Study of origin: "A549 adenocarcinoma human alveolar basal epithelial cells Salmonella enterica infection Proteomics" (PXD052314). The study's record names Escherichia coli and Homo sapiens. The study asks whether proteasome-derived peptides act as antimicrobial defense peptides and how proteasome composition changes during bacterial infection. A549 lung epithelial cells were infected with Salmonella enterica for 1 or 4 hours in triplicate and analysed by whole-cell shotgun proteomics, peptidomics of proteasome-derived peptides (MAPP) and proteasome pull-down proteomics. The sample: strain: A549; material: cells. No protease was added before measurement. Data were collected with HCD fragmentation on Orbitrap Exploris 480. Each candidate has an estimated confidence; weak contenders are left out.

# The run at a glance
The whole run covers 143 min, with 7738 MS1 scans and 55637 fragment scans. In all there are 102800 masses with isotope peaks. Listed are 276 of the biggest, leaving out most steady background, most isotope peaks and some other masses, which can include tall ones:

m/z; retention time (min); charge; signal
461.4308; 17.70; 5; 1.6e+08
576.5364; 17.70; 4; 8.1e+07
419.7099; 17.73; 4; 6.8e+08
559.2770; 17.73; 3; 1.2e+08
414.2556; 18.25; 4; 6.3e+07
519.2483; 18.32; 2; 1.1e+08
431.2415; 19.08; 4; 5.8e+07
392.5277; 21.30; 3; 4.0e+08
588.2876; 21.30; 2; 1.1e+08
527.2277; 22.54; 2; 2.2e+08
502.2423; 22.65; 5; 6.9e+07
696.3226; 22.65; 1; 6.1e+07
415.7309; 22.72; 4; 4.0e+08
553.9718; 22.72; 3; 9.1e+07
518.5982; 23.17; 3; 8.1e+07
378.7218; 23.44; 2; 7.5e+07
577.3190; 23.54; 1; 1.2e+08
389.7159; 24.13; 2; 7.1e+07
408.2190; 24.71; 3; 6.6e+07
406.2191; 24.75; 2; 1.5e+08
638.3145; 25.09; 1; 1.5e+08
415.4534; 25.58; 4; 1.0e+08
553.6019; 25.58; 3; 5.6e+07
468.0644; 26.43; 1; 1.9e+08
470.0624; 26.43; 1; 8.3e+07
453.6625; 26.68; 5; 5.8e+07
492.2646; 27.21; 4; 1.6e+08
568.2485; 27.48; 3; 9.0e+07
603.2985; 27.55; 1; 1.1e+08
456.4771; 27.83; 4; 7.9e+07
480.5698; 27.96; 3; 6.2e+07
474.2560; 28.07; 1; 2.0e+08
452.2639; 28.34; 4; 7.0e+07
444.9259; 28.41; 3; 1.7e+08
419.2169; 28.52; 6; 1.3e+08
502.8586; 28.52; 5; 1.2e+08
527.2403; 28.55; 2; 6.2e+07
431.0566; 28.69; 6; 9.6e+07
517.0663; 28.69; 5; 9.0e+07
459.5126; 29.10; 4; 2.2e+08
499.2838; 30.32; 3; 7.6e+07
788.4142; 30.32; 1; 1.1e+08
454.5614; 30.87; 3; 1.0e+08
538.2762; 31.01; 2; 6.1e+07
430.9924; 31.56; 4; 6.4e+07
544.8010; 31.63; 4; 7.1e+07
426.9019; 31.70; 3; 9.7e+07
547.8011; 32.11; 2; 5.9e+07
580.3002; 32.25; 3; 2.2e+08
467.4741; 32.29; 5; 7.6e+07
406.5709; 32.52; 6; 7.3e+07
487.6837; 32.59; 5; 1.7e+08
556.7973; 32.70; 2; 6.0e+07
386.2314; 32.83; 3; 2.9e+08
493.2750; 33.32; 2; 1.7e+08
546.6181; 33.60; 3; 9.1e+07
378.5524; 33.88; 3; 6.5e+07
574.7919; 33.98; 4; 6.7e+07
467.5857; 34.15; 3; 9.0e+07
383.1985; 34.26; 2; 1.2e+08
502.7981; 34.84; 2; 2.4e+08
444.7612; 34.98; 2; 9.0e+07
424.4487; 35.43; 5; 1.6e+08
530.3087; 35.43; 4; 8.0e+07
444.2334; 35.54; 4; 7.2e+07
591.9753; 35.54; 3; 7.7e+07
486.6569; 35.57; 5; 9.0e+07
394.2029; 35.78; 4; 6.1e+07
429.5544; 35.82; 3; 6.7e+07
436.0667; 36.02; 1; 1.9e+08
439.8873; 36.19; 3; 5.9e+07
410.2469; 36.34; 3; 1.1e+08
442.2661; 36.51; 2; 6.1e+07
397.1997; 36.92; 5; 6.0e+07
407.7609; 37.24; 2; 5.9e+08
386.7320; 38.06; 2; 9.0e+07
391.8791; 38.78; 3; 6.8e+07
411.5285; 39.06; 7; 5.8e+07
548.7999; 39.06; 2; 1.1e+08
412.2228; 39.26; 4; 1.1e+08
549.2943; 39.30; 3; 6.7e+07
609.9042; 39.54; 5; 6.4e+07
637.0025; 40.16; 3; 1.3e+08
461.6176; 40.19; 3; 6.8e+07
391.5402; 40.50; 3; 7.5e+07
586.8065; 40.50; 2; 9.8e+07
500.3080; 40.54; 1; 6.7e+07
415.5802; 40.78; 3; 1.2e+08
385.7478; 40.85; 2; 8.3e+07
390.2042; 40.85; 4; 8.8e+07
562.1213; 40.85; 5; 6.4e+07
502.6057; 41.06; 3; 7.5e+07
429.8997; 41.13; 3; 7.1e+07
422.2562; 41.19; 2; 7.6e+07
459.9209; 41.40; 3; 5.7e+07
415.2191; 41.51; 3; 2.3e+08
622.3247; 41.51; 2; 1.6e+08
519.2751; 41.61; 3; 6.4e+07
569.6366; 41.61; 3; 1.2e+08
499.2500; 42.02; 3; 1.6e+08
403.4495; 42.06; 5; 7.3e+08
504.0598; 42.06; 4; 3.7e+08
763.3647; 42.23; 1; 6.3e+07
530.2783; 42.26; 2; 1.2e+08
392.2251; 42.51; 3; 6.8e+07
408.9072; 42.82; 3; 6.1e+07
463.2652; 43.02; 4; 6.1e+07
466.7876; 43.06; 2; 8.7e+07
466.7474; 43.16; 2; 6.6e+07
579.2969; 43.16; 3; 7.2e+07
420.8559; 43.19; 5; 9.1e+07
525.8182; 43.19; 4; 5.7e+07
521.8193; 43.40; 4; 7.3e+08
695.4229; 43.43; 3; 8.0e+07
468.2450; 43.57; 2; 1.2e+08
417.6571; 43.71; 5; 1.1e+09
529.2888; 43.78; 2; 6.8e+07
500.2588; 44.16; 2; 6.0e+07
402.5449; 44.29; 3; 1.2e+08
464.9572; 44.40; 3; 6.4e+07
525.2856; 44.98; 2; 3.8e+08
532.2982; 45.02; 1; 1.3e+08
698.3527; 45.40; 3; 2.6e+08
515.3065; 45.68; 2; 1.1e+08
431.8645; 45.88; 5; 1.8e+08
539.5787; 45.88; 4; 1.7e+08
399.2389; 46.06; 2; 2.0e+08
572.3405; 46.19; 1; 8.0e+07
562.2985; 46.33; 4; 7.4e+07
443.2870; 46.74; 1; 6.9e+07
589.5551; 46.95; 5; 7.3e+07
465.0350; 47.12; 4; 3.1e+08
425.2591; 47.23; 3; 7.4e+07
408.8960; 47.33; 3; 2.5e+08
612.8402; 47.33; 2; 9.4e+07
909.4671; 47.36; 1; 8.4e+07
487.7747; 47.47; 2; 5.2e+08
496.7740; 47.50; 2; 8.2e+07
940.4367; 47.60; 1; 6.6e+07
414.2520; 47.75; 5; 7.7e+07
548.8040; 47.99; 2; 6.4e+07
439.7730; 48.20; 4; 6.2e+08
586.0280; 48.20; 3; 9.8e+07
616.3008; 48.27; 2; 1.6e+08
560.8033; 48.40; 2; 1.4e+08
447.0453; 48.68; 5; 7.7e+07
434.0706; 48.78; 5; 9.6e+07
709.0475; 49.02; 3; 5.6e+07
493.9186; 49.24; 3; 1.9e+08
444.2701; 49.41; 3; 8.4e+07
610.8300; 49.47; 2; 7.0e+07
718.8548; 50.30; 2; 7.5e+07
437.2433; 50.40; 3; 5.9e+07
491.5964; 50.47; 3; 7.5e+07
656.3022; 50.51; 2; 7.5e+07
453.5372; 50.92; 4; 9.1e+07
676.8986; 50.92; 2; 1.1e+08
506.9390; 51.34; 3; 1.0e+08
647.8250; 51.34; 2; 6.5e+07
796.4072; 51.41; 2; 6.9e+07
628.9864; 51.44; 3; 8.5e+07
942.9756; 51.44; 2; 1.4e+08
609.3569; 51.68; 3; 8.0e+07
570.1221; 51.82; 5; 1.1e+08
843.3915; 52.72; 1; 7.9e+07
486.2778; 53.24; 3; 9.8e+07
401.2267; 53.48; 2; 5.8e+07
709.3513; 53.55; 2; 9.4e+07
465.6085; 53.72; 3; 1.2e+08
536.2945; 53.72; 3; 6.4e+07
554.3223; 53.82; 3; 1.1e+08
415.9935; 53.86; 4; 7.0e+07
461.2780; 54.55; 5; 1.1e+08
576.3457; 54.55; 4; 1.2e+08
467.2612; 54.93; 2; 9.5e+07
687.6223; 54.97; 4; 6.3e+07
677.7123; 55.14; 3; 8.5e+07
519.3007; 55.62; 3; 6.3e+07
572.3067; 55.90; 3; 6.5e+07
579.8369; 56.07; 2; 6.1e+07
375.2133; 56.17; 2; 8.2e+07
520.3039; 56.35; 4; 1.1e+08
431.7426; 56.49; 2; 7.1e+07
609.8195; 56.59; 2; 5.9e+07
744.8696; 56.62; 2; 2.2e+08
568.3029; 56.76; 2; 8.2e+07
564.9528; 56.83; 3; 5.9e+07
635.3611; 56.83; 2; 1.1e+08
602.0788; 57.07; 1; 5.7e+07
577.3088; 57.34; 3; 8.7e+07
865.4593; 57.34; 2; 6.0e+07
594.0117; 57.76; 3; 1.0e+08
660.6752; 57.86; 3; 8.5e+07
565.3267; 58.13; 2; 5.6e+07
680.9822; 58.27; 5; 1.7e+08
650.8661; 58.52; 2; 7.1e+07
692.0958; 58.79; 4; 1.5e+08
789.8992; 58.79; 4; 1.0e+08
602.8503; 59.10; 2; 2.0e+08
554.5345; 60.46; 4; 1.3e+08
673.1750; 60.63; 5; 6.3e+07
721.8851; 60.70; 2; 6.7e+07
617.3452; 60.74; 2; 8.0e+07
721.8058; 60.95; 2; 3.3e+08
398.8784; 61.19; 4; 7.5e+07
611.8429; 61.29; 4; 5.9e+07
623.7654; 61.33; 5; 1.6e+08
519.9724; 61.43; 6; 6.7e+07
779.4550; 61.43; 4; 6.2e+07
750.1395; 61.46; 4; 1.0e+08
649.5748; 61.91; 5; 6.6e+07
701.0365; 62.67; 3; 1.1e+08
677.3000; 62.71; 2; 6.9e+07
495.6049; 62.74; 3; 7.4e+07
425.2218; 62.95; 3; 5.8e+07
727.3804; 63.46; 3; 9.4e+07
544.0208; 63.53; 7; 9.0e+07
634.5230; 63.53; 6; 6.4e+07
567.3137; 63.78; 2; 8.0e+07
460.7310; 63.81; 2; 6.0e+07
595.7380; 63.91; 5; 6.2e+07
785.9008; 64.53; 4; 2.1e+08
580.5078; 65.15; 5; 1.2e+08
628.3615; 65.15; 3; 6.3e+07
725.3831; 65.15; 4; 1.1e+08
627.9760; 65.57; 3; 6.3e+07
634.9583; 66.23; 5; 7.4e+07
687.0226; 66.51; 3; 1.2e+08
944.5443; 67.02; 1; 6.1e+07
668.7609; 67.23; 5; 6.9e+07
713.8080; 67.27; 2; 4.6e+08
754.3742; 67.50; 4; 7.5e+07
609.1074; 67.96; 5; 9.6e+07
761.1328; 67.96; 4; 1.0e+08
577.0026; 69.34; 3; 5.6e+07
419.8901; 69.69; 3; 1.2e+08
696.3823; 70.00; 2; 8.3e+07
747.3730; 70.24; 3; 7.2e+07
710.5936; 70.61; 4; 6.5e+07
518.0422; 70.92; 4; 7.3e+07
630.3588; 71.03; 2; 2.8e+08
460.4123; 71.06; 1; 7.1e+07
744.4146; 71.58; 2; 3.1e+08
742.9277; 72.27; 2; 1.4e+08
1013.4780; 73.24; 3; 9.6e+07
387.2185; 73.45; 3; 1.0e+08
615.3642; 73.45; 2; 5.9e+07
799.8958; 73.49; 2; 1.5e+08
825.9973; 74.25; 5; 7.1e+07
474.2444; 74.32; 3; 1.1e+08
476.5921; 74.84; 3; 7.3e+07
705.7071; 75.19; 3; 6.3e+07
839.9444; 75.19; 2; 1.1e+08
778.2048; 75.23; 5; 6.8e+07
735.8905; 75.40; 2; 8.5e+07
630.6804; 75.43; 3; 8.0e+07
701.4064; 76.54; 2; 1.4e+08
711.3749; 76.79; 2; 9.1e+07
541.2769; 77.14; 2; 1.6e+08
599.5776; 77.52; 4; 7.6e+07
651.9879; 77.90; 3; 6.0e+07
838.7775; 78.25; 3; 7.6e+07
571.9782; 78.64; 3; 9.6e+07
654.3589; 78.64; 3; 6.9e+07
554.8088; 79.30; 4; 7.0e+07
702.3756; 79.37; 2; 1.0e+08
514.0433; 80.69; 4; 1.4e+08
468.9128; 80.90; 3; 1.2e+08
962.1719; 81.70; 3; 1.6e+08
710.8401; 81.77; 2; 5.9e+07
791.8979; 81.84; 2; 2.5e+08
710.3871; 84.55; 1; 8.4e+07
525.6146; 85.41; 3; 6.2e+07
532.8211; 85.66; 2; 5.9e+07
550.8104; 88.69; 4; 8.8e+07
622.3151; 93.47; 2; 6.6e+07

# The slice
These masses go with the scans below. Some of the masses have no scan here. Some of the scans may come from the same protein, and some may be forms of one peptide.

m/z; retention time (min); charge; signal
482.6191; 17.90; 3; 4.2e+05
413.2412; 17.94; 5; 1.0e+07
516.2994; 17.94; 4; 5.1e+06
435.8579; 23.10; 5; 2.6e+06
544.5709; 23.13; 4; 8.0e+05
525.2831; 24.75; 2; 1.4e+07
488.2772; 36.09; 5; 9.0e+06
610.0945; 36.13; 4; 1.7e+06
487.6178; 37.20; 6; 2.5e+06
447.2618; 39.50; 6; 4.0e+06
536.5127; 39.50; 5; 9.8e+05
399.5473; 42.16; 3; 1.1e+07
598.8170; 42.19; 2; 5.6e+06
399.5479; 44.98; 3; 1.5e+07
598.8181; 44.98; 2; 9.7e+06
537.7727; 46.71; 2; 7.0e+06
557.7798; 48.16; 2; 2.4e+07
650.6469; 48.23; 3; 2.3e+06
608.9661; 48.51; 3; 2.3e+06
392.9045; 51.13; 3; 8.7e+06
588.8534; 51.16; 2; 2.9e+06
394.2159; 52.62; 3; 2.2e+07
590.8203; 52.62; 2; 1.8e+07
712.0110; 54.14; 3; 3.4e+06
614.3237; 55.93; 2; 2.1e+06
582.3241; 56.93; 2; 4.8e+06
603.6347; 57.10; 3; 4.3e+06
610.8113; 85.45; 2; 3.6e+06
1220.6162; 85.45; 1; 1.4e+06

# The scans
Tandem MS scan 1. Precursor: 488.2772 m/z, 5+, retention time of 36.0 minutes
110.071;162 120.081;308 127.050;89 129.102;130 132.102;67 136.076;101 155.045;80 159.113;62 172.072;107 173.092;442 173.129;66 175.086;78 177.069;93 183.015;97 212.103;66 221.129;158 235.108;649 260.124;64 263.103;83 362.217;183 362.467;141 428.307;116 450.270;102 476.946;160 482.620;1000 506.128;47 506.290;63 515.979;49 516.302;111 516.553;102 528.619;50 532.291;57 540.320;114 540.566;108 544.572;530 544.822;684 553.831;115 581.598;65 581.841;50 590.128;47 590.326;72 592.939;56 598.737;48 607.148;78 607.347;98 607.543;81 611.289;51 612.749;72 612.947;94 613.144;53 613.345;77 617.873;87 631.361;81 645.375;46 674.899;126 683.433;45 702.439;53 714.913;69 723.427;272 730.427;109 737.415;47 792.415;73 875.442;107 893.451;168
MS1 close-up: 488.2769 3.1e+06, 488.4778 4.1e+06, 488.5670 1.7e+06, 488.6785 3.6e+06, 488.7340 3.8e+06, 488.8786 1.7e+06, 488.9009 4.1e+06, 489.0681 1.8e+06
Matches:
1) DFLRPYTVPNKKGTRLGRYR (confidence 90%)
Source protein: Proteasome subunit beta type-7 (PSMB7, Q99436)
Annotated peaks:
y9(2+) 553.831
y10(2+) 617.873
y11(2+) 674.899
y11(3+) 450.270
y12(2+) 723.427
y12(3+) 482.620
b2 263.103
b4 532.291
b7 893.451
y9-18(2+) 544.822
y12-17(2+) 714.913
b7-18 875.442
a2 235.108
internal PN 212.103
imm(F) 120.081
imm(Y) 136.076

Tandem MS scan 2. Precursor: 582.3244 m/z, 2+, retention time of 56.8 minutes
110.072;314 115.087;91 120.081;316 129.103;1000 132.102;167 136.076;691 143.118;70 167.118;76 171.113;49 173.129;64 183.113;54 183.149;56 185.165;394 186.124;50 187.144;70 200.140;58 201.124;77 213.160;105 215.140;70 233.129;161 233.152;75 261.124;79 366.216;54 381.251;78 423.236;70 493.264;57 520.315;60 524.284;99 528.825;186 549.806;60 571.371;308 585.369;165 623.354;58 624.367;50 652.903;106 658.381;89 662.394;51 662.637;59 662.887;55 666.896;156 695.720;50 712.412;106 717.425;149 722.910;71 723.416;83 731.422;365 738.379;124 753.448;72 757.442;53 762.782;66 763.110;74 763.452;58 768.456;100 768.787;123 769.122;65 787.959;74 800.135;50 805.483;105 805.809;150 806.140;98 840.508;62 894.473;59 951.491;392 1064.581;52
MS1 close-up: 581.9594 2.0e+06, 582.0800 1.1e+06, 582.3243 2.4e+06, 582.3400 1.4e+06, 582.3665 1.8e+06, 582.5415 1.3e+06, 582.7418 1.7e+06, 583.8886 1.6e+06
Matches:
1) VLGGVDVTGPHL (confidence 99%)
Source protein: Proteasome subunit beta type-7 (PSMB7, Q99436)
Annotated peaks:
y1 132.102
y3 366.216
y4 423.236
y5 524.284
y6 623.354
y7 738.379
y9 894.473
y10 951.491
y11 1064.581
b2 213.160
a2 185.165
imm(H) 110.072

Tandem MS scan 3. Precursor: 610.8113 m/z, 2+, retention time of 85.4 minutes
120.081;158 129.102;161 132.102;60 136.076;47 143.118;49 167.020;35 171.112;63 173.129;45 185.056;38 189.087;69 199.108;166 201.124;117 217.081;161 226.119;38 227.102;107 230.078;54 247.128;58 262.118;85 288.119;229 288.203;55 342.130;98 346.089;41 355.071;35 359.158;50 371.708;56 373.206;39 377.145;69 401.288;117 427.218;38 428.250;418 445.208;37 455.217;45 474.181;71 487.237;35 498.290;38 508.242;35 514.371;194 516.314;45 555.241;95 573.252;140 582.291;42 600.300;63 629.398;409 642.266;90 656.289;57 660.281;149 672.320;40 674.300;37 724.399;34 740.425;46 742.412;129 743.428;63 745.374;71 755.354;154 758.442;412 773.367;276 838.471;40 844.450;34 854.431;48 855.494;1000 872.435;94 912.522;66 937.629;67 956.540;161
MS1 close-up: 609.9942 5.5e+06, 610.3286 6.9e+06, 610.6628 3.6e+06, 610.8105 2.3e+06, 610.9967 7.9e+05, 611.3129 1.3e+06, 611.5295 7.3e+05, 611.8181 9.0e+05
Matches:
1) SEAIAAGIFNDL (confidence 90%)
Source protein: Proteasome subunit beta type-7 (PSMB7, Q99436)
Annotated peaks:
y1 132.102
y2 247.128
y4 508.242
b2 217.081
b3 288.119
b7 600.300
b7-18 582.291
a2 189.087
imm(F) 120.081
Probable co-eluting peptide: DDDKVSIVTPEDILRL, 3+, precursor 610.00. Ions: y2 288.203, b3 346.089, y3 401.288, b4 474.181, y4 514.371, b5 573.252, y5 629.398, b6 660.281, y6 758.442, b7 773.367, y7 855.494, b8 872.435, y8 956.540

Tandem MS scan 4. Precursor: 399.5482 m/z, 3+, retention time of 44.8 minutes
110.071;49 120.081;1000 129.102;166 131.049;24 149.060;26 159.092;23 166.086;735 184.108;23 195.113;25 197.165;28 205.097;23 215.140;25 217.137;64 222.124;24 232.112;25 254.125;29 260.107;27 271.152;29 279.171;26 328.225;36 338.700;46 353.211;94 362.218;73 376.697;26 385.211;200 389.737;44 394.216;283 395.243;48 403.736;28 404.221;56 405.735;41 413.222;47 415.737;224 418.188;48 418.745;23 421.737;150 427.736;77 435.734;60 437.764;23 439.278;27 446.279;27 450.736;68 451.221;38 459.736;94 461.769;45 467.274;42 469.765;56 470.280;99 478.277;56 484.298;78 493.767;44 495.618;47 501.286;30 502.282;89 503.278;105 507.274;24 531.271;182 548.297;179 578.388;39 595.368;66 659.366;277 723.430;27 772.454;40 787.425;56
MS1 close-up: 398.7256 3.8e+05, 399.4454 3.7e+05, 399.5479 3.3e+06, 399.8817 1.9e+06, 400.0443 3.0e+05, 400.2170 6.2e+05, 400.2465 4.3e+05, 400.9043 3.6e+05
Matches:
1) NRM[Oxidation]LKQMLF (confidence 99%)
Source protein: Proteasome subunit beta type-7 (PSMB7, Q99436)
Annotated peaks:
y1 166.086
y2 279.171
b2 271.152
b3 418.188
b4 531.271
b5 659.366
b6 787.425
b6(2+) 394.216
b7(2+) 459.736
b2-17 254.125
b4-64 467.274
b5-64 595.368
b6-64 723.430
b6-18(2+) 385.211
b7-18(2+) 450.736
b7-17(2+) 451.221
b8-18(2+) 507.274
a4 503.278
internal QM-28 232.112
internal QM 260.107
internal LKQM 501.286
imm(F) 120.081

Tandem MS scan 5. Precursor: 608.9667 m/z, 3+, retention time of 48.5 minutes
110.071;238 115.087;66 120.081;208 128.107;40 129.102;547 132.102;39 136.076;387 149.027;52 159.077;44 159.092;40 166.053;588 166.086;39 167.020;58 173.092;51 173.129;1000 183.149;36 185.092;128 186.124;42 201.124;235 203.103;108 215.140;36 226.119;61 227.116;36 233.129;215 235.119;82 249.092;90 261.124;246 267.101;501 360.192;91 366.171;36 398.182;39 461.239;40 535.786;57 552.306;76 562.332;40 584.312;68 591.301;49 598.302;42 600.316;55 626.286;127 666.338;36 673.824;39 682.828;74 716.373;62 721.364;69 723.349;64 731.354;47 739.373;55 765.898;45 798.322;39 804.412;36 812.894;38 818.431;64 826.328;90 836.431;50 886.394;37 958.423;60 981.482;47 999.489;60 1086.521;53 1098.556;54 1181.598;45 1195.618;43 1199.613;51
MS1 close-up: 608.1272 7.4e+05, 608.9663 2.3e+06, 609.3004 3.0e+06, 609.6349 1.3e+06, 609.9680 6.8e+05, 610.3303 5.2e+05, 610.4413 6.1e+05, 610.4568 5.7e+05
Matches:
1) SIYPHGSTDKLPYVTM[Oxidation] (confidence 99%)
Source protein: Proteasome subunit beta type-7 (PSMB7, Q99436)
Annotated peaks:
y1 166.053
y2 267.101
y3 366.171
y5 626.286
y6 739.373
y12(2+) 682.828
y13(2+) 731.354
y14(2+) 812.894
b2 201.124
b4 461.239
b5 598.302
b9 958.423
b10 1086.521
b11 1199.613
b11(2+) 600.316
y2-64 203.103
y2-18 249.092
y6-18 721.364
y12-18(2+) 673.824
b11-18 1181.598
b11-18(2+) 591.301
a2 173.129
internal YP-28 233.129
internal PH 235.119
internal YP 261.124
internal PYV 360.192
internal YPH 398.182
imm(H) 110.071
imm(Y) 136.076

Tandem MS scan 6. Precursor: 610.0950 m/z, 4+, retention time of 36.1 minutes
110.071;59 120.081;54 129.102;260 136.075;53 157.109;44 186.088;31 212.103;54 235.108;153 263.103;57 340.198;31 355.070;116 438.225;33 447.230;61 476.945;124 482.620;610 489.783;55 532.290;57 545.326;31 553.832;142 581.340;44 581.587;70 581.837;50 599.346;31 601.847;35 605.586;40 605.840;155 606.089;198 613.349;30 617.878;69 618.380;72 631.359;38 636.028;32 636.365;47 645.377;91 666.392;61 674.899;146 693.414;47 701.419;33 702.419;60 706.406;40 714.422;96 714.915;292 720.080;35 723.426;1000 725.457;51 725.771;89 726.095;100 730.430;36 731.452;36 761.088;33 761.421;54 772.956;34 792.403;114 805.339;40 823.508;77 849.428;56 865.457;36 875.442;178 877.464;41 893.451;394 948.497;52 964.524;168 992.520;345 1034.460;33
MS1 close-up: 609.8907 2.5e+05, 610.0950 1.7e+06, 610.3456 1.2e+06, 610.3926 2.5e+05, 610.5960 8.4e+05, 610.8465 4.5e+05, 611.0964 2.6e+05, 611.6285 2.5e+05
Same neutral mass as scan 1, at another charge and at about the same time. Shared peaks include scan 1's b2, b4, b7, y9(2+), y10(2+), y11(2+), y12(2+) and y12(3+).
Matches:
1) DFLRPYTVPNKKGTRLGRYR (confidence 90%)
Source protein: Proteasome subunit beta type-7 (PSMB7, Q99436)
Annotated peaks:
y8(2+) 489.783
y9(2+) 553.832
y10(2+) 617.878
y11(2+) 674.899
y12(2+) 723.426
y12(3+) 482.620
y13(2+) 772.956
y16(3+) 636.028
y19(4+) 581.340
b2 263.103
b4 532.290
b6 792.403
b7 893.451
b7(2+) 447.230
b8 992.520
y1-18 157.109
y11-17(2+) 666.392
y12-18(2+) 714.422
y12-17(2+) 714.915
b7-18 875.442
b7-18(2+) 438.225
a2 235.108
a7 865.457
a8 964.524
precursor-18(4+) 605.586
precursor-17(4+) 605.840
internal PN 212.103
internal PNK 340.198
imm(F) 120.081
imm(Y) 136.075
y19(4+) iso1 581.587
y19(4+) iso2 581.837
precursor-17(4+) iso1 606.089
y10(2+) iso1 618.380
y16(3+) iso1 636.365

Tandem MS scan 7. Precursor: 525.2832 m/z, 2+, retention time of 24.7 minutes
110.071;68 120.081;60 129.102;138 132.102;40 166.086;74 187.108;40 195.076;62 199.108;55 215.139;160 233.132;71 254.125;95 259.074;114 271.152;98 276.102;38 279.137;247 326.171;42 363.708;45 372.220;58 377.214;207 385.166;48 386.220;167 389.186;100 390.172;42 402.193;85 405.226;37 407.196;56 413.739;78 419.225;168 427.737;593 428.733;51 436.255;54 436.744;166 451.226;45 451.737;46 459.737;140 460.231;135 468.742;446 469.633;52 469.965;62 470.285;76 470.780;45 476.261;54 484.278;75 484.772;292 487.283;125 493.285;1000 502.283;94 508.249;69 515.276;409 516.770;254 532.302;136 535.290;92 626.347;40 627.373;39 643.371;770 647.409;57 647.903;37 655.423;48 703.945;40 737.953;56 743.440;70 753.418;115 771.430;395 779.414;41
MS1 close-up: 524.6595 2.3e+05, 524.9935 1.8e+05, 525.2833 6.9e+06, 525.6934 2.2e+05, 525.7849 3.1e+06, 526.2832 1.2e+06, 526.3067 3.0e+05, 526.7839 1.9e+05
Against scan 4, the neutral mass is about 147.07 Da lighter. The peaks in common include scan 4's b2 and b7(2+). Shifted by that mass: scan 4's y2 to 132.102 (y1 here).
Matches:
1) NRMLKQM[Oxidation]L (confidence 99%)
Source protein: Proteasome subunit beta type-7 (PSMB7, Q99436)
Annotated peaks:
y1 132.102
y2 279.137
y3 407.196
y4 535.290
y6 779.414
b2 271.152
b3 402.193
b4 515.276
b5 643.371
b6 771.430
b6(2+) 386.220
b7(2+) 459.737
y2-64 215.139
y3-18 389.186
y3-17 390.172
b2-17 254.125
b3-17 385.166
b5-17 626.347
b6-18 753.418
b6-18(2+) 377.214
b7-17(2+) 451.226
a4 487.283
a6 743.440
precursor-64(2+) 493.285
precursor-17(2+) 516.770

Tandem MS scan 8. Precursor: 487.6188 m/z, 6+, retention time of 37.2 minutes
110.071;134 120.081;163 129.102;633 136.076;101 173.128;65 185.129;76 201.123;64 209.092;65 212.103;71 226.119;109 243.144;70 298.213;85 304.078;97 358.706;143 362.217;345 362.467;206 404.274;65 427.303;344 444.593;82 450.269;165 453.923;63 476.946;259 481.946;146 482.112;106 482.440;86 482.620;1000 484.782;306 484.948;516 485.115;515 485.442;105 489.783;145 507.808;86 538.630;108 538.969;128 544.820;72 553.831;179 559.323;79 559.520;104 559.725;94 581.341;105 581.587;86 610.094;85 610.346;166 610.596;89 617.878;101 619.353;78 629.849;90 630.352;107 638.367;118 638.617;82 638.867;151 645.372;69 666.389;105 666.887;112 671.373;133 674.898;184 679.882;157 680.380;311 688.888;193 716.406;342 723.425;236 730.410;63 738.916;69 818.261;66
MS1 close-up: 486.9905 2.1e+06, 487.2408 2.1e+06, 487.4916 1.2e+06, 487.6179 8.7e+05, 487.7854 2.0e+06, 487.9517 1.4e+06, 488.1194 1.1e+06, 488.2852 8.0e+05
Relative to scan 6, the neutral mass is about 483.32 Da heavier. The peaks in common include scan 6's y8(2+), y9(2+), y10(2+), y11(2+), y12(2+) and y12(3+). Moved by the same mass, divided by the ion's charge: that scan's b7(2+) to 688.888 (b11(2+) here).
Matches:
1) KNKLDFLRPYTVPNKKGTRLGRYR (confidence 90%)
Source protein: Proteasome subunit beta type-7 (PSMB7, Q99436)
Annotated peaks:
y8(2+) 489.783
y9(2+) 553.831
y10(2+) 617.878
y11(2+) 674.898
y11(3+) 450.269
y12(2+) 723.425
y12(3+) 482.620
b2 243.144
b10(2+) 638.367
b11(2+) 688.888
y9-18(2+) 544.820
y11-17(2+) 666.389
b2-17 226.119
b5-18 581.341
b10-17(2+) 629.849
b11-18(2+) 679.882
b11-17(2+) 680.380
precursor-17(6+) 484.782
imm(F) 120.081
imm(Y) 136.076
precursor-17(6+) iso1 484.948
precursor-17(6+) iso2 485.115
b10-17(2+) iso1 630.352
b10(2+) iso1 638.867
y11-17(2+) iso1 666.887

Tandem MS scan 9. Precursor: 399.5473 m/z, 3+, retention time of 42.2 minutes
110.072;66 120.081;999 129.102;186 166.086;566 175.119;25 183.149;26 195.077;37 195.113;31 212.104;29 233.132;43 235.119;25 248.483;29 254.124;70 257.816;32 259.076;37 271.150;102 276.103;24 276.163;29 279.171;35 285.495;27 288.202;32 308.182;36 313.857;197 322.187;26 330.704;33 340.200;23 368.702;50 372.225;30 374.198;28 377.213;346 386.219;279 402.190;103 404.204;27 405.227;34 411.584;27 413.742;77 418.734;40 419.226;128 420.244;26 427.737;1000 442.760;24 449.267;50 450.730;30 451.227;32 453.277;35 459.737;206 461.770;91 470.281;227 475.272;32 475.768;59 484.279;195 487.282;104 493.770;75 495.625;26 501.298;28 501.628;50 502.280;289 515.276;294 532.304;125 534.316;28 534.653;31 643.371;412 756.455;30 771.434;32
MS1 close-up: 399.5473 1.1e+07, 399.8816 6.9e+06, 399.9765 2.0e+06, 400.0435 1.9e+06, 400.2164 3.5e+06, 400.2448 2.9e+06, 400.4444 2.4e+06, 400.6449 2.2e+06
The same precursor as scan 4, but 3 min earlier. A modification may sit on another residue here, which would move the fragments between the two sites. The peaks in common include scan 4's b2, b7(2+), y1 and y2.
Matches:
1) NRMLKQM[Oxidation]LF (confidence 99%)
Source protein: Proteasome subunit beta type-7 (PSMB7, Q99436)
Annotated peaks:
y1 166.086
y2 279.171
b2 271.150
b3 402.190
b4 515.276
b5 643.371
b5(2+) 322.187
b6 771.434
b6(2+) 386.219
b7(2+) 459.737
b2-17 254.124
b6-18(2+) 377.213
b7-18(2+) 450.730
b7-17(2+) 451.227
a3 374.198
a4 487.282
internal QM[Oxidation] 276.103
imm(F) 120.081

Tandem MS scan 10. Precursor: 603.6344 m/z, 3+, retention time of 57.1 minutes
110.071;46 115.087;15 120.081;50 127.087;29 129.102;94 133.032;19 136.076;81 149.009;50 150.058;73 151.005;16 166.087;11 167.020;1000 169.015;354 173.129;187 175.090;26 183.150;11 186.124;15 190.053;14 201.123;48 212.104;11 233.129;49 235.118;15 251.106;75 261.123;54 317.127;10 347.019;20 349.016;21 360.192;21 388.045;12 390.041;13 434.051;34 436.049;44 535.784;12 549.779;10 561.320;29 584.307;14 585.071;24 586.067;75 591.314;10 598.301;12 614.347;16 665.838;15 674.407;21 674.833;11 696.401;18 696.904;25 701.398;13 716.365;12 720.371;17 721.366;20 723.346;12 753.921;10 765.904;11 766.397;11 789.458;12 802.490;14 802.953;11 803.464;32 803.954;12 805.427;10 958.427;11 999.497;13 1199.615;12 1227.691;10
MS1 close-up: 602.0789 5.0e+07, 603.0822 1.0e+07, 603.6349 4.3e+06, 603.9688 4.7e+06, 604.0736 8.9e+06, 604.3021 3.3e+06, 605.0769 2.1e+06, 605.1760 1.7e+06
Relative to scan 5, this peptide measures about 16.00 Da lighter. Recurring here: scan 5's b2, b5, b9 and b11. Shifted by that mass, divided by the ion's charge: that scan's y1 to 150.058, y2 to 251.106, y12(2+) to 674.833.
Matches:
1) SIYPHGSTDKLPYVTM (confidence 99%)
Source protein: Proteasome subunit beta type-7 (PSMB7, Q99436)
Annotated peaks:
y1 150.058
y2 251.106
y12(2+) 674.833
b2 201.123
b5 598.301
b9 958.427
b11 1199.615
b13-18(2+) 721.366
a2 173.129
imm(H) 110.071
imm(Y) 136.076

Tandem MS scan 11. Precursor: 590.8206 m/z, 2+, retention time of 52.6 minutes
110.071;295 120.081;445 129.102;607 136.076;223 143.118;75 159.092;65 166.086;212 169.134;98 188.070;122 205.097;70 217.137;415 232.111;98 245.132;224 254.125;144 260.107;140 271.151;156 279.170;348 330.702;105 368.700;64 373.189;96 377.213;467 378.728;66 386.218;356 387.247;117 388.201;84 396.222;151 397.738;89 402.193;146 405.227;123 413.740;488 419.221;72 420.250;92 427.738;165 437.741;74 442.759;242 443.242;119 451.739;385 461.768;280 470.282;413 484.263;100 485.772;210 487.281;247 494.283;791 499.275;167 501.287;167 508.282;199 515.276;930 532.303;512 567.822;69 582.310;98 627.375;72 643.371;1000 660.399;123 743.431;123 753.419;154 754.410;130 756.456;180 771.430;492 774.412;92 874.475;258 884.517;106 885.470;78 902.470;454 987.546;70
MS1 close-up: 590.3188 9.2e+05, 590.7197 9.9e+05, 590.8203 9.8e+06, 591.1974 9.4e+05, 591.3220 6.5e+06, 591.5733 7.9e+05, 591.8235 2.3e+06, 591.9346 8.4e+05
Relative to scan 9, this peptide measures about 15.99 Da lighter. Recurring here: that scan's b2, b3, b4, b5, b6, b6(2+), y1 and y2. Shifted by that mass, divided by the ion's charge: scan 9's b7(2+) to 451.739.
Matches:
1) NRMLKQMLF (confidence 99%)
Source protein: Proteasome subunit beta type-7 (PSMB7, Q99436)
Annotated peaks:
y1 166.086
y2 279.170
b2 271.151
b3 402.193
b4 515.276
b5 643.371
b6 771.430
b6(2+) 386.218
b7 902.470
b7(2+) 451.739
b8(2+) 508.282
b2-17 254.125
b6-18 753.419
b6-17 754.410
b6-18(2+) 377.213
b8-18(2+) 499.275
a4 487.281
a6 743.431
a7 874.475
precursor-17(2+) 582.310
internal ML-28 217.137
internal QM-28 232.111
internal ML 245.132
internal QM 260.107
internal QML 373.189
internal KQM 388.201
internal MLKQ 501.287
imm(F) 120.081

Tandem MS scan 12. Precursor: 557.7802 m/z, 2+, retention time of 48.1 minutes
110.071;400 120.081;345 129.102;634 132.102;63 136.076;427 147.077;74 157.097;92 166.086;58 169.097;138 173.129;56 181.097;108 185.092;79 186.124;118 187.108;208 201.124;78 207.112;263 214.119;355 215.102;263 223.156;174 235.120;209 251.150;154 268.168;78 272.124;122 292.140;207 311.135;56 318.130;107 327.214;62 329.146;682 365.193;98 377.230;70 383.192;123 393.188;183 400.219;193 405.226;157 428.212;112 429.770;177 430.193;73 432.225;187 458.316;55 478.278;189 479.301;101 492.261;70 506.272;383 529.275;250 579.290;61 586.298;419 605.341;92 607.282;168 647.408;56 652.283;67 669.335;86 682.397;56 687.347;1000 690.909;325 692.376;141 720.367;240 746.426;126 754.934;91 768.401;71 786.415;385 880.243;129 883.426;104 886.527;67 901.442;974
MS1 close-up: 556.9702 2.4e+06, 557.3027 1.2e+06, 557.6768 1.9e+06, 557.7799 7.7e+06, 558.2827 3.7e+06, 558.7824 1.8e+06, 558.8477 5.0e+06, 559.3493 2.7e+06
Matches:
1) GGVDVTGPHLY (confidence 99%)
Source protein: Proteasome subunit beta type-7 (PSMB7, Q99436)
Annotated peaks:
y3 432.225
y4 529.275
y5 586.298
y6 687.347
y7 786.415
y8 901.442
b3 214.119
b4 329.146
b5 428.212
y6-18 669.335
y7-18 768.401
y8-18 883.426
b4-18 311.135
a3 186.124
a5 400.219
internal GV-28 129.102
internal GV 157.097
internal VT-28 173.129
internal VD-28 187.108
internal VT 201.124
internal VD 215.102
internal HL-28 223.156
internal PH 235.120
internal HL 251.150
internal GVD 272.124
internal GPH 292.140
internal TGPH 393.188
internal GPHL 405.226
imm(H) 110.071
imm(Y) 136.076

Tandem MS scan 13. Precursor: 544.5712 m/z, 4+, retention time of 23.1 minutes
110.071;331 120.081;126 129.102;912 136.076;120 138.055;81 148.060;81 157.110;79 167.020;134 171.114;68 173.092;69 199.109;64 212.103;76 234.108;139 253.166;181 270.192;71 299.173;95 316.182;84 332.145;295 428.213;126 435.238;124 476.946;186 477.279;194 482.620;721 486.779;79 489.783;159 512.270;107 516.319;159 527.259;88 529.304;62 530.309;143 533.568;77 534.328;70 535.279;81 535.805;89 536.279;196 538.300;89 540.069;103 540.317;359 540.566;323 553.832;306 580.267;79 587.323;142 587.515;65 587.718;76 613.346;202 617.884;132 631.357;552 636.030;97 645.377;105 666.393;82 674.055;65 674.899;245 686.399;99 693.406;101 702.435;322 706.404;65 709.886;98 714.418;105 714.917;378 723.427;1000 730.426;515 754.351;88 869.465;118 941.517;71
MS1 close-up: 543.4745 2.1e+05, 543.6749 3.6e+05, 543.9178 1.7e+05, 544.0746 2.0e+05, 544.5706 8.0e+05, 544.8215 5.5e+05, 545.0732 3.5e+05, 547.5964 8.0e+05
Relative to scan 1, the neutral mass is about 262.09 Da lighter. The peaks in common include scan 1's y9(2+), y10(2+), y11(2+), y12(2+) and y12(3+). Moved by the same mass: that scan's b4 to 270.192 (b2 here), b7 to 631.357 (b5 here).
Matches:
1) LRPYTVPNKKGTRLGRYR (confidence 90%)
Source protein: Proteasome subunit beta type-7 (PSMB7, Q99436)
Annotated peaks:
y8(2+) 489.783
y9(2+) 553.832
y10(2+) 617.884
y11(2+) 674.899
y12(2+) 723.427
y12(3+) 482.620
y16(3+) 636.030
b2 270.192
b4 530.309
b5 631.357
b5(2+) 316.182
b6 730.426
b8 941.517
y1-18 157.110
y11-17(2+) 666.393
y12-18(2+) 714.418
y12-17(2+) 714.917
b2-17 253.166
b5-18 613.346
a6 702.435
precursor-18(4+) 540.069
precursor-17(4+) 540.317
internal LG 171.114
internal PN 212.103
imm(Y) 136.076
precursor-17(4+) iso1 540.566

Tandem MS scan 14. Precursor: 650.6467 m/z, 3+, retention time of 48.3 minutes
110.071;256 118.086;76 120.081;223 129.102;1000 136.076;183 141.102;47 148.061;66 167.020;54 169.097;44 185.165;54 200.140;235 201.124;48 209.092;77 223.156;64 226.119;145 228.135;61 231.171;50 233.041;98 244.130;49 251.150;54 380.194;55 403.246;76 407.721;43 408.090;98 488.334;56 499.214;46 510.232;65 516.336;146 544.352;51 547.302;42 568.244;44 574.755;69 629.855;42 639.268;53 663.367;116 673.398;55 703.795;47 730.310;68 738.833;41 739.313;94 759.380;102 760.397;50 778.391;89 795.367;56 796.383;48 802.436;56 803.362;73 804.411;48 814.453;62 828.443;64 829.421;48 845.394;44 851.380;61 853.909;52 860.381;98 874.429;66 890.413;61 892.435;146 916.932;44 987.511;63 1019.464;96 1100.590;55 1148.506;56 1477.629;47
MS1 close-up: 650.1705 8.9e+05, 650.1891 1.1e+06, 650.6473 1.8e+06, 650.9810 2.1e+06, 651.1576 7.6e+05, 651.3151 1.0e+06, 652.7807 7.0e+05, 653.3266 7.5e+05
Matches:
1) DKFRPDMEEEEAKNLV (confidence 98%)
Source protein: Proteasome subunit beta type-7 (PSMB7, Q99436)
Annotated peaks:
y1 118.086
y2 231.171
y5 544.352
y6 673.398
y7 802.436
y14(2+) 853.909
b2 244.130
b4 547.302
b6 759.380
b6(2+) 380.194
b7 890.413
b8 1019.464
b8(2+) 510.232
b9 1148.506
b9(2+) 574.755
b10(2+) 639.268
b11(2+) 703.795
b12 1477.629
b12(2+) 739.313
b13(2+) 803.362
b14(2+) 860.381
b15(2+) 916.932
y14-17(2+) 845.394
b2-18 226.119
b12-18(2+) 730.310
b14-18(2+) 851.380
imm(F) 120.081

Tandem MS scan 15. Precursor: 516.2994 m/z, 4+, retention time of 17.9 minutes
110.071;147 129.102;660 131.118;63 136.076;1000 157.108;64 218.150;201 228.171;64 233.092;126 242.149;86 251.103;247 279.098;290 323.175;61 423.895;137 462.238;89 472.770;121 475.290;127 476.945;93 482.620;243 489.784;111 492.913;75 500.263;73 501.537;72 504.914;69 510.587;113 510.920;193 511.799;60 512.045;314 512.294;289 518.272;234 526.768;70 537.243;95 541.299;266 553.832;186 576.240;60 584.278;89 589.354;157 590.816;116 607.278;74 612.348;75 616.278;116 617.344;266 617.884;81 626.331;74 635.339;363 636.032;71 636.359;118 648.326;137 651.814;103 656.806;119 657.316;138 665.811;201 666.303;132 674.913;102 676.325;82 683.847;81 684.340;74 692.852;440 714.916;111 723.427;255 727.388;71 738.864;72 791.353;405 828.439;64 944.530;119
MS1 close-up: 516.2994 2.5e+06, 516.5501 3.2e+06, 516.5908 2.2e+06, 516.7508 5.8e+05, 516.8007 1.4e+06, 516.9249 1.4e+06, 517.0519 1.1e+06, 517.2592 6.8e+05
Compared with scan 13, this peptide measures about 113.09 Da lighter. Recurring here: scan 13's y8(2+), y9(2+), y10(2+), y12(2+), y12(3+) and y16(3+). Moved by the same mass: that scan's b5 to 518.272 (b4 here), b6 to 617.344 (b5 here), b8 to 828.439 (b7 here).
Matches:
1) RPYTVPNKKGTRLGRYR (confidence 90%)
Source protein: Proteasome subunit beta type-7 (PSMB7, Q99436)
Annotated peaks:
y8(2+) 489.784
y9(2+) 553.832
y10(2+) 617.884
y12(2+) 723.427
y12(3+) 482.620
y16(3+) 636.032
b4 518.272
b5 617.344
b7 828.439
b16(2+) 944.530
y1-18 157.108
y12-17(2+) 714.916
b4-18 500.263
precursor-18(4+) 511.799
precursor-17(4+) 512.045
imm(Y) 136.076
precursor-17(4+) iso1 512.294

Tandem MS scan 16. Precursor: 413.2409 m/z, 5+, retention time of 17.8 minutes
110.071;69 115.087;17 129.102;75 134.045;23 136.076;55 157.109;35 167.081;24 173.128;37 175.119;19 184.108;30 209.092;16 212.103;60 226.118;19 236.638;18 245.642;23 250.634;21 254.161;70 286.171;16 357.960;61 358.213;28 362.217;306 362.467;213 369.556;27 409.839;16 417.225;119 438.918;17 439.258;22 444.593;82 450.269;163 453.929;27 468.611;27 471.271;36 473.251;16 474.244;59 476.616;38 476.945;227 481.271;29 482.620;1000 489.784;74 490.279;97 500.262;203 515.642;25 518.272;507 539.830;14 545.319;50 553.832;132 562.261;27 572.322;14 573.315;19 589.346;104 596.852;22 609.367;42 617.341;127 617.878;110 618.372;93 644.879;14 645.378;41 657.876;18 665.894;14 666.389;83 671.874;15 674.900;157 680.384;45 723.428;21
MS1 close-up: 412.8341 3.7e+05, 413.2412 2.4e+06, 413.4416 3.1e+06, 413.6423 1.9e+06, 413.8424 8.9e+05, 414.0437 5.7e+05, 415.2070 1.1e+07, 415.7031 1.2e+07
Same neutral mass as scan 15, at another charge and at about the same time. The peaks in common include scan 15's b4, b5, y8(2+), y9(2+), y10(2+), y12(2+) and y12(3+).
Matches:
1) RPYTVPNKKGTRLGRYR (confidence 99%)
Source protein: Proteasome subunit beta type-7 (PSMB7, Q99436)
Annotated peaks:
y1 175.119
y8(2+) 489.784
y9(2+) 553.832
y9(3+) 369.556
y10(2+) 617.878
y11(2+) 674.900
y11(3+) 450.269
y12(2+) 723.428
y12(3+) 482.620
y13(3+) 515.642
b2 254.161
b3 417.225
b4 518.272
b5 617.341
b9(3+) 362.217
y1-18 157.109
y8-17(2+) 481.271
y9-17(2+) 545.319
y10-17(2+) 609.367
y11-18(2+) 665.894
y11-17(2+) 666.389
b4-18 500.262
b4-18(2+) 250.634
a4 490.279
a5 589.346
precursor-17(5+) 409.839
internal PN-28 184.108
internal PN 212.103
imm(Y) 136.076

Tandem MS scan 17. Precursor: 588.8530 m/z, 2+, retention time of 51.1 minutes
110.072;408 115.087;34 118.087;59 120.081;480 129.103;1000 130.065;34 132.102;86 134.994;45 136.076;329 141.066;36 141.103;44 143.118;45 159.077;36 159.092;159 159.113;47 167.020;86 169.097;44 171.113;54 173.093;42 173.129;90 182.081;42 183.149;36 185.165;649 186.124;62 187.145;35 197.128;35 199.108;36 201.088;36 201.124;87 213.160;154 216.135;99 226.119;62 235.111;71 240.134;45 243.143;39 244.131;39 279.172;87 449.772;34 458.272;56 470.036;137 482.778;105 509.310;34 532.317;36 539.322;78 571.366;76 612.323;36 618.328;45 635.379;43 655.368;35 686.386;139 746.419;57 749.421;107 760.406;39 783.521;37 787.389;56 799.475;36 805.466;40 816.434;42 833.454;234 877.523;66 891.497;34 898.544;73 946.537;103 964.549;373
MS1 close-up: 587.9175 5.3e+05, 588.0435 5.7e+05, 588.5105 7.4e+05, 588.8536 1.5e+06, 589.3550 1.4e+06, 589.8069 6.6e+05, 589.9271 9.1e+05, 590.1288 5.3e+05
Matches:
1) VISKNKLDFL (confidence 99%)
Source protein: Proteasome subunit beta type-7 (PSMB7, Q99436)
Annotated peaks:
y1 132.102
y2 279.172
y5 635.379
y6 749.421
y7 877.523
y8 964.549
y8(2+) 482.778
y9(2+) 539.322
b2 213.160
b8 898.544
b8(2+) 449.772
y8-18 946.537
a2 185.165
internal SKNK 458.272
imm(F) 120.081

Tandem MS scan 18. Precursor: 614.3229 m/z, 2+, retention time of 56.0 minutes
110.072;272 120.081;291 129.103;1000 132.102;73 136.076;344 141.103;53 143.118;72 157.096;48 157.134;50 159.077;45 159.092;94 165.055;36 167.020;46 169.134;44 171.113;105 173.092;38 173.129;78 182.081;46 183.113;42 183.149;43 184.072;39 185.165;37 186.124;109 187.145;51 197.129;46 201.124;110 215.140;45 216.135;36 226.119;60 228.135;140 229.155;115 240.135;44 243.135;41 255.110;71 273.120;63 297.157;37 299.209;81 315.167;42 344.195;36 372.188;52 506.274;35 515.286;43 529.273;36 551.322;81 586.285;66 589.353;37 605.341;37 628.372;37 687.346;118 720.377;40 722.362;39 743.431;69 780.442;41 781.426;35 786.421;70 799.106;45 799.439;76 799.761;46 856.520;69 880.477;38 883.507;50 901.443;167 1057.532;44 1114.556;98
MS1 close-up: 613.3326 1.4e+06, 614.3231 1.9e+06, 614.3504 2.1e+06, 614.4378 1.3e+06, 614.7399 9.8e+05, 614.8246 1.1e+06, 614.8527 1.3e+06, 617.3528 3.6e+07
Relative to scan 12, the neutral mass is about 113.09 Da heavier. Recurring here: that scan's y4, y6, y7 and y8.
Matches:
1) LGGVDVTGPHLY (confidence 99%)
Source protein: Proteasome subunit beta type-7 (PSMB7, Q99436)
Annotated peaks:
y1 182.081
y4 529.273
y6 687.346
y7 786.421
y8 901.443
y10 1057.532
y11 1114.556
b2 171.113
b3 228.135
a2 143.118
imm(H) 110.072
imm(Y) 136.076

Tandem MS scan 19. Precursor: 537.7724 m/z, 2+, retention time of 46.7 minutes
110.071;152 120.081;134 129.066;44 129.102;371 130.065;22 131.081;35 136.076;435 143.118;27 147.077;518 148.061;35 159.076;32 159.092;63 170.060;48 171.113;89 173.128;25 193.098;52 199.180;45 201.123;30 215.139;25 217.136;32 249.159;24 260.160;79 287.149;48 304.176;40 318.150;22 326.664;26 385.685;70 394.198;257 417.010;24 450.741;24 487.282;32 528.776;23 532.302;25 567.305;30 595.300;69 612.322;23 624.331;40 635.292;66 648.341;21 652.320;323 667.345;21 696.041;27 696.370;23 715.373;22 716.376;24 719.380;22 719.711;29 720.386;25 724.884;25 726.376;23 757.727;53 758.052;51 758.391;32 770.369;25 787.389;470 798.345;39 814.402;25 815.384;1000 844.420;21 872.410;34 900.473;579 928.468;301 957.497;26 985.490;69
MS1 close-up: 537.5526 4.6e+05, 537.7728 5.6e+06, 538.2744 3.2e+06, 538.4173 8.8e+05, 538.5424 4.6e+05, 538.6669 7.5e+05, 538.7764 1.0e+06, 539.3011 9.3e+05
Matches:
1) FRYQGYIGA (confidence 99%)
Source protein: Proteasome subunit beta type-7 (PSMB7, Q99436)
Annotated peaks:
y2 147.077
y3 260.160
b2 304.176
b4 595.300
b5 652.320
b5(2+) 326.664
b6 815.384
b7 928.468
b8 985.490
y2-18 129.066
b2-17 287.149
b5-17 635.292
b5-17(2+) 318.150
a4 567.305
a6 787.389
a7 900.473
a8 957.497
internal IG-28 143.118
internal IG 171.113
imm(F) 120.081
imm(Y) 136.076

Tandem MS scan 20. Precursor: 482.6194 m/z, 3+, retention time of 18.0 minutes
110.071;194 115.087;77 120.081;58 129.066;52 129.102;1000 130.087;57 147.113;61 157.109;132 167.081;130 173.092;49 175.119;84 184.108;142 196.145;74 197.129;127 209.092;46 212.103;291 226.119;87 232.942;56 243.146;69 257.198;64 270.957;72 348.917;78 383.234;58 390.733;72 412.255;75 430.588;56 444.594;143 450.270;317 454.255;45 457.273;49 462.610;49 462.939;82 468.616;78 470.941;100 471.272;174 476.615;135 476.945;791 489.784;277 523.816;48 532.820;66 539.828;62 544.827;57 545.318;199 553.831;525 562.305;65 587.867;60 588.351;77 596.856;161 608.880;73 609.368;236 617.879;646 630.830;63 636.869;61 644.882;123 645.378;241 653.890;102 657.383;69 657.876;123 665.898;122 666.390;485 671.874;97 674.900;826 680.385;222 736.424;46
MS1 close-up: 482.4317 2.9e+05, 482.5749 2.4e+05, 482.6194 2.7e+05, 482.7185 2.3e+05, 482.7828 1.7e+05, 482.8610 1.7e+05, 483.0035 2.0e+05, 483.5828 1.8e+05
Compared with scan 16, this peptide measures about 616.33 Da lighter. Shared peaks include that scan's y1, y8(2+), y9(2+), y10(2+), y11(2+) and y11(3+).
Matches:
1) PNKKGTRLGRYR (confidence 90%)
Source protein: Proteasome subunit beta type-7 (PSMB7, Q99436)
Annotated peaks:
y1 175.119
y8(2+) 489.784
y9(2+) 553.831
y10(2+) 617.879
y10(3+) 412.255
y11(2+) 674.900
y11(3+) 450.270
b2 212.103
y1-18 157.109
y9-18(2+) 544.827
y9-17(2+) 545.318
y10-17(2+) 609.368
y11-18(2+) 665.898
y11-17(2+) 666.390
a2 184.108
precursor-18(3+) 476.615
precursor-17(3+) 476.945
internal NK 243.146
internal KK 257.198

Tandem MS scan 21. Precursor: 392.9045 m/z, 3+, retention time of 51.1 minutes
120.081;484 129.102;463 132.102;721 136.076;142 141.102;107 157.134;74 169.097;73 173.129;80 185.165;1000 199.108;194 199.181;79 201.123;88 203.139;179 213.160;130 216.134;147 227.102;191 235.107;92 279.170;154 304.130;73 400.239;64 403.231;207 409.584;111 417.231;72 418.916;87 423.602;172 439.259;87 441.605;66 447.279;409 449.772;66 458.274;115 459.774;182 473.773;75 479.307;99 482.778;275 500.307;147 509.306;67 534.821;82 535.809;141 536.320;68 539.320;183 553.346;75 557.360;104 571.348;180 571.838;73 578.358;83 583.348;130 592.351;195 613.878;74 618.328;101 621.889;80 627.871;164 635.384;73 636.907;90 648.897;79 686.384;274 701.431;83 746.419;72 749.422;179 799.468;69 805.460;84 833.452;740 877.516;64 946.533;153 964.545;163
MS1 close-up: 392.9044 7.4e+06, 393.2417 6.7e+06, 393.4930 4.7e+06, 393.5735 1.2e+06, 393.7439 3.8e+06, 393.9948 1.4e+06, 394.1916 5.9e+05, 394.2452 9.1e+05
Same neutral mass as scan 17, at another charge and at about the same time. Shared peaks include scan 17's y1, y2, y5, y6, y7, y8, y8(2+) and y9(2+).
Matches:
1) VISKNKLDFL (confidence 99%)
Source protein: Proteasome subunit beta type-7 (PSMB7, Q99436)
Annotated peaks:
y1 132.102
y2 279.170
y5 635.384
y6 749.422
y7 877.516
y7(2+) 439.259
y8 964.545
y8(2+) 482.778
y9(2+) 539.320
b2 213.160
b8(2+) 449.772
y8-18 946.533
y8-18(2+) 473.773
a2 185.165
internal SKNK 458.274
imm(F) 120.081

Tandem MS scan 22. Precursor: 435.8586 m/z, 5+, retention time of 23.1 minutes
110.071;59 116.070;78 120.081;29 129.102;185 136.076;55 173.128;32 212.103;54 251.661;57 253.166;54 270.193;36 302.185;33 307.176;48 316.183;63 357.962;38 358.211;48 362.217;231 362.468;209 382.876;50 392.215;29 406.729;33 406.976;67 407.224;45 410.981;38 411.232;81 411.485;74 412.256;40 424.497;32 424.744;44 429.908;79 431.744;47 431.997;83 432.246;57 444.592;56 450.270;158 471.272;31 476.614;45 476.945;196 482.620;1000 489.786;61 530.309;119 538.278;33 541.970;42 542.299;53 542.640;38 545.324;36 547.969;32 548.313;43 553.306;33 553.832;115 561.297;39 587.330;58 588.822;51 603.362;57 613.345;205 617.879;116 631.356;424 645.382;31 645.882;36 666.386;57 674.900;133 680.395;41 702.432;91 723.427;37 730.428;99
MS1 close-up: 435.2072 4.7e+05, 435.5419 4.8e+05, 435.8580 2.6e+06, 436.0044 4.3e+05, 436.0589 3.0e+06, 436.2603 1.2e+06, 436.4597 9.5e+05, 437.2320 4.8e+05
The same neutral mass as scan 13, in a different charge state and at about the same time. The peaks in common include scan 13's b5(2+), b6, y8(2+), y9(2+), y10(2+), y11(2+), y12(2+) and y12(3+).
Matches:
1) LRPYTVPNKKGTRLGRYR (confidence 90%)
Source protein: Proteasome subunit beta type-7 (PSMB7, Q99436)
Annotated peaks:
y8(2+) 489.786
y9(2+) 553.832
y10(2+) 617.879
y10(3+) 412.256
y11(2+) 674.900
y11(3+) 450.270
y12(2+) 723.427
y12(3+) 482.620
b2 270.193
b4 530.309
b5 631.356
b5(2+) 316.183
b6 730.428
b8(2+) 471.272
y9-17(2+) 545.324
y11-17(2+) 666.386
b2-17 253.166
b5-18 613.345
b5-18(2+) 307.176
a5 603.362
a6 702.432
internal PN 212.103
imm(Y) 136.076

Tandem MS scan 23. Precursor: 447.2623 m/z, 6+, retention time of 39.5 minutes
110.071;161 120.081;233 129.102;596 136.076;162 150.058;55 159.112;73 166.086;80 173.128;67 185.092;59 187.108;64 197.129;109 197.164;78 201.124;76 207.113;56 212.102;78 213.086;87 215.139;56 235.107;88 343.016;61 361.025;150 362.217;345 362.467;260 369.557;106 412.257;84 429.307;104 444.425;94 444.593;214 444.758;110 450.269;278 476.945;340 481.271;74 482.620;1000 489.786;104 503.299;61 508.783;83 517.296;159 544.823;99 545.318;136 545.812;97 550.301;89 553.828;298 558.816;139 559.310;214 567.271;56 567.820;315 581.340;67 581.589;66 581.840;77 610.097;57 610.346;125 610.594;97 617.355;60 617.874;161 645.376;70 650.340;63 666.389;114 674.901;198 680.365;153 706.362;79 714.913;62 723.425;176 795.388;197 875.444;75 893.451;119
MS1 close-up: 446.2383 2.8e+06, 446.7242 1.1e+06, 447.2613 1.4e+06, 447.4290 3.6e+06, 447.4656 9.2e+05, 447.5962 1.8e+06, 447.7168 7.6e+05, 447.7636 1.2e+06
Against scan 6, this peptide measures about 241.18 Da heavier. The peaks in common include that scan's y8(2+), y9(2+), y10(2+), y11(2+), y12(2+) and y12(3+). Shifted by that mass, divided by the ion's charge: that scan's b7(2+) to 567.820 (b9(2+) here).
Matches:
1) KLDFLRPYTVPNKKGTRLGRYR (confidence 90%)
Source protein: Proteasome subunit beta type-7 (PSMB7, Q99436)
Annotated peaks:
y8(2+) 489.786
y9(2+) 553.828
y9(3+) 369.557
y10(2+) 617.874
y10(3+) 412.257
y11(2+) 674.901
y11(3+) 450.269
y12(2+) 723.425
y12(3+) 482.620
b8(2+) 517.296
b9(2+) 567.820
y8-17(2+) 481.271
y9-18(2+) 544.823
y9-17(2+) 545.318
y11-17(2+) 666.389
y12-17(2+) 714.913
b8-17(2+) 508.783
b9-18(2+) 558.816
b9-17(2+) 559.310
precursor-17(6+) 444.425
internal TV-28 173.128
internal VP 197.129
internal TV 201.124
internal PN 212.102
imm(F) 120.081
imm(Y) 136.076
precursor-17(6+) iso1 444.593
precursor-17(6+) iso2 444.758

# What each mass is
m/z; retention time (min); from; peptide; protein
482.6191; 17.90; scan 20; PNKKGTRLGRYR; PSMB7
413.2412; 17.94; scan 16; RPYTVPNKKGTRLGRYR; PSMB7
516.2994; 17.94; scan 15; RPYTVPNKKGTRLGRYR; PSMB7
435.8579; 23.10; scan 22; LRPYTVPNKKGTRLGRYR; PSMB7
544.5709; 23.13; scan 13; LRPYTVPNKKGTRLGRYR; PSMB7
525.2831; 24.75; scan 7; NRMLKQM[Oxidation]L; PSMB7
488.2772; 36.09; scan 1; DFLRPYTVPNKKGTRLGRYR; PSMB7
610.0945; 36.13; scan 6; DFLRPYTVPNKKGTRLGRYR; PSMB7
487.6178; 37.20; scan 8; KNKLDFLRPYTVPNKKGTRLGRYR; PSMB7
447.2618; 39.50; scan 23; KLDFLRPYTVPNKKGTRLGRYR; PSMB7
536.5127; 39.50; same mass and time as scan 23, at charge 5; KLDFLRPYTVPNKKGTRLGRYR; PSMB7
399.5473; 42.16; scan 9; NRMLKQM[Oxidation]LF; PSMB7
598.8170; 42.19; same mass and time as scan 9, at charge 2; NRMLKQM[Oxidation]LF; PSMB7
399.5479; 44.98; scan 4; NRM[Oxidation]LKQMLF; PSMB7
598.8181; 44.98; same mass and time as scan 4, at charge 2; NRM[Oxidation]LKQMLF; PSMB7
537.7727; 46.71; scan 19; FRYQGYIGA; PSMB7
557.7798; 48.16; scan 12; GGVDVTGPHLY; PSMB7
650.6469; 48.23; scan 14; DKFRPDMEEEEAKNLV; PSMB7
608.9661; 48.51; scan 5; SIYPHGSTDKLPYVTM[Oxidation]; PSMB7
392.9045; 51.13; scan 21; VISKNKLDFL; PSMB7
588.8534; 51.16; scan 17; VISKNKLDFL; PSMB7
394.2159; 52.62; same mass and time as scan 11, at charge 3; NRMLKQMLF; PSMB7
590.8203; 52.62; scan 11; NRMLKQMLF; PSMB7
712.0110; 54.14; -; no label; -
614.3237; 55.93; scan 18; LGGVDVTGPHLY; PSMB7
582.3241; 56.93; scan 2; VLGGVDVTGPHL; PSMB7
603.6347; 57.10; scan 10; SIYPHGSTDKLPYVTM; PSMB7
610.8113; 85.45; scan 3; SEAIAAGIFNDL; PSMB7
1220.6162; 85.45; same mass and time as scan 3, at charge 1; SEAIAAGIFNDL; PSMB7

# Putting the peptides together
- Scans 1, 2, 3, 4, 5, 6, 7, 8, 9, 10, 11, 12, 13, 14, 15, 16, 17, 18, 19, 20, 21, 22 and 23: 16 peptides of Proteasome subunit beta type-7 (PSMB7, Q99436). These scans cover residues 123-139, 142-170, 183-210 and 220-246 of its 277 residues.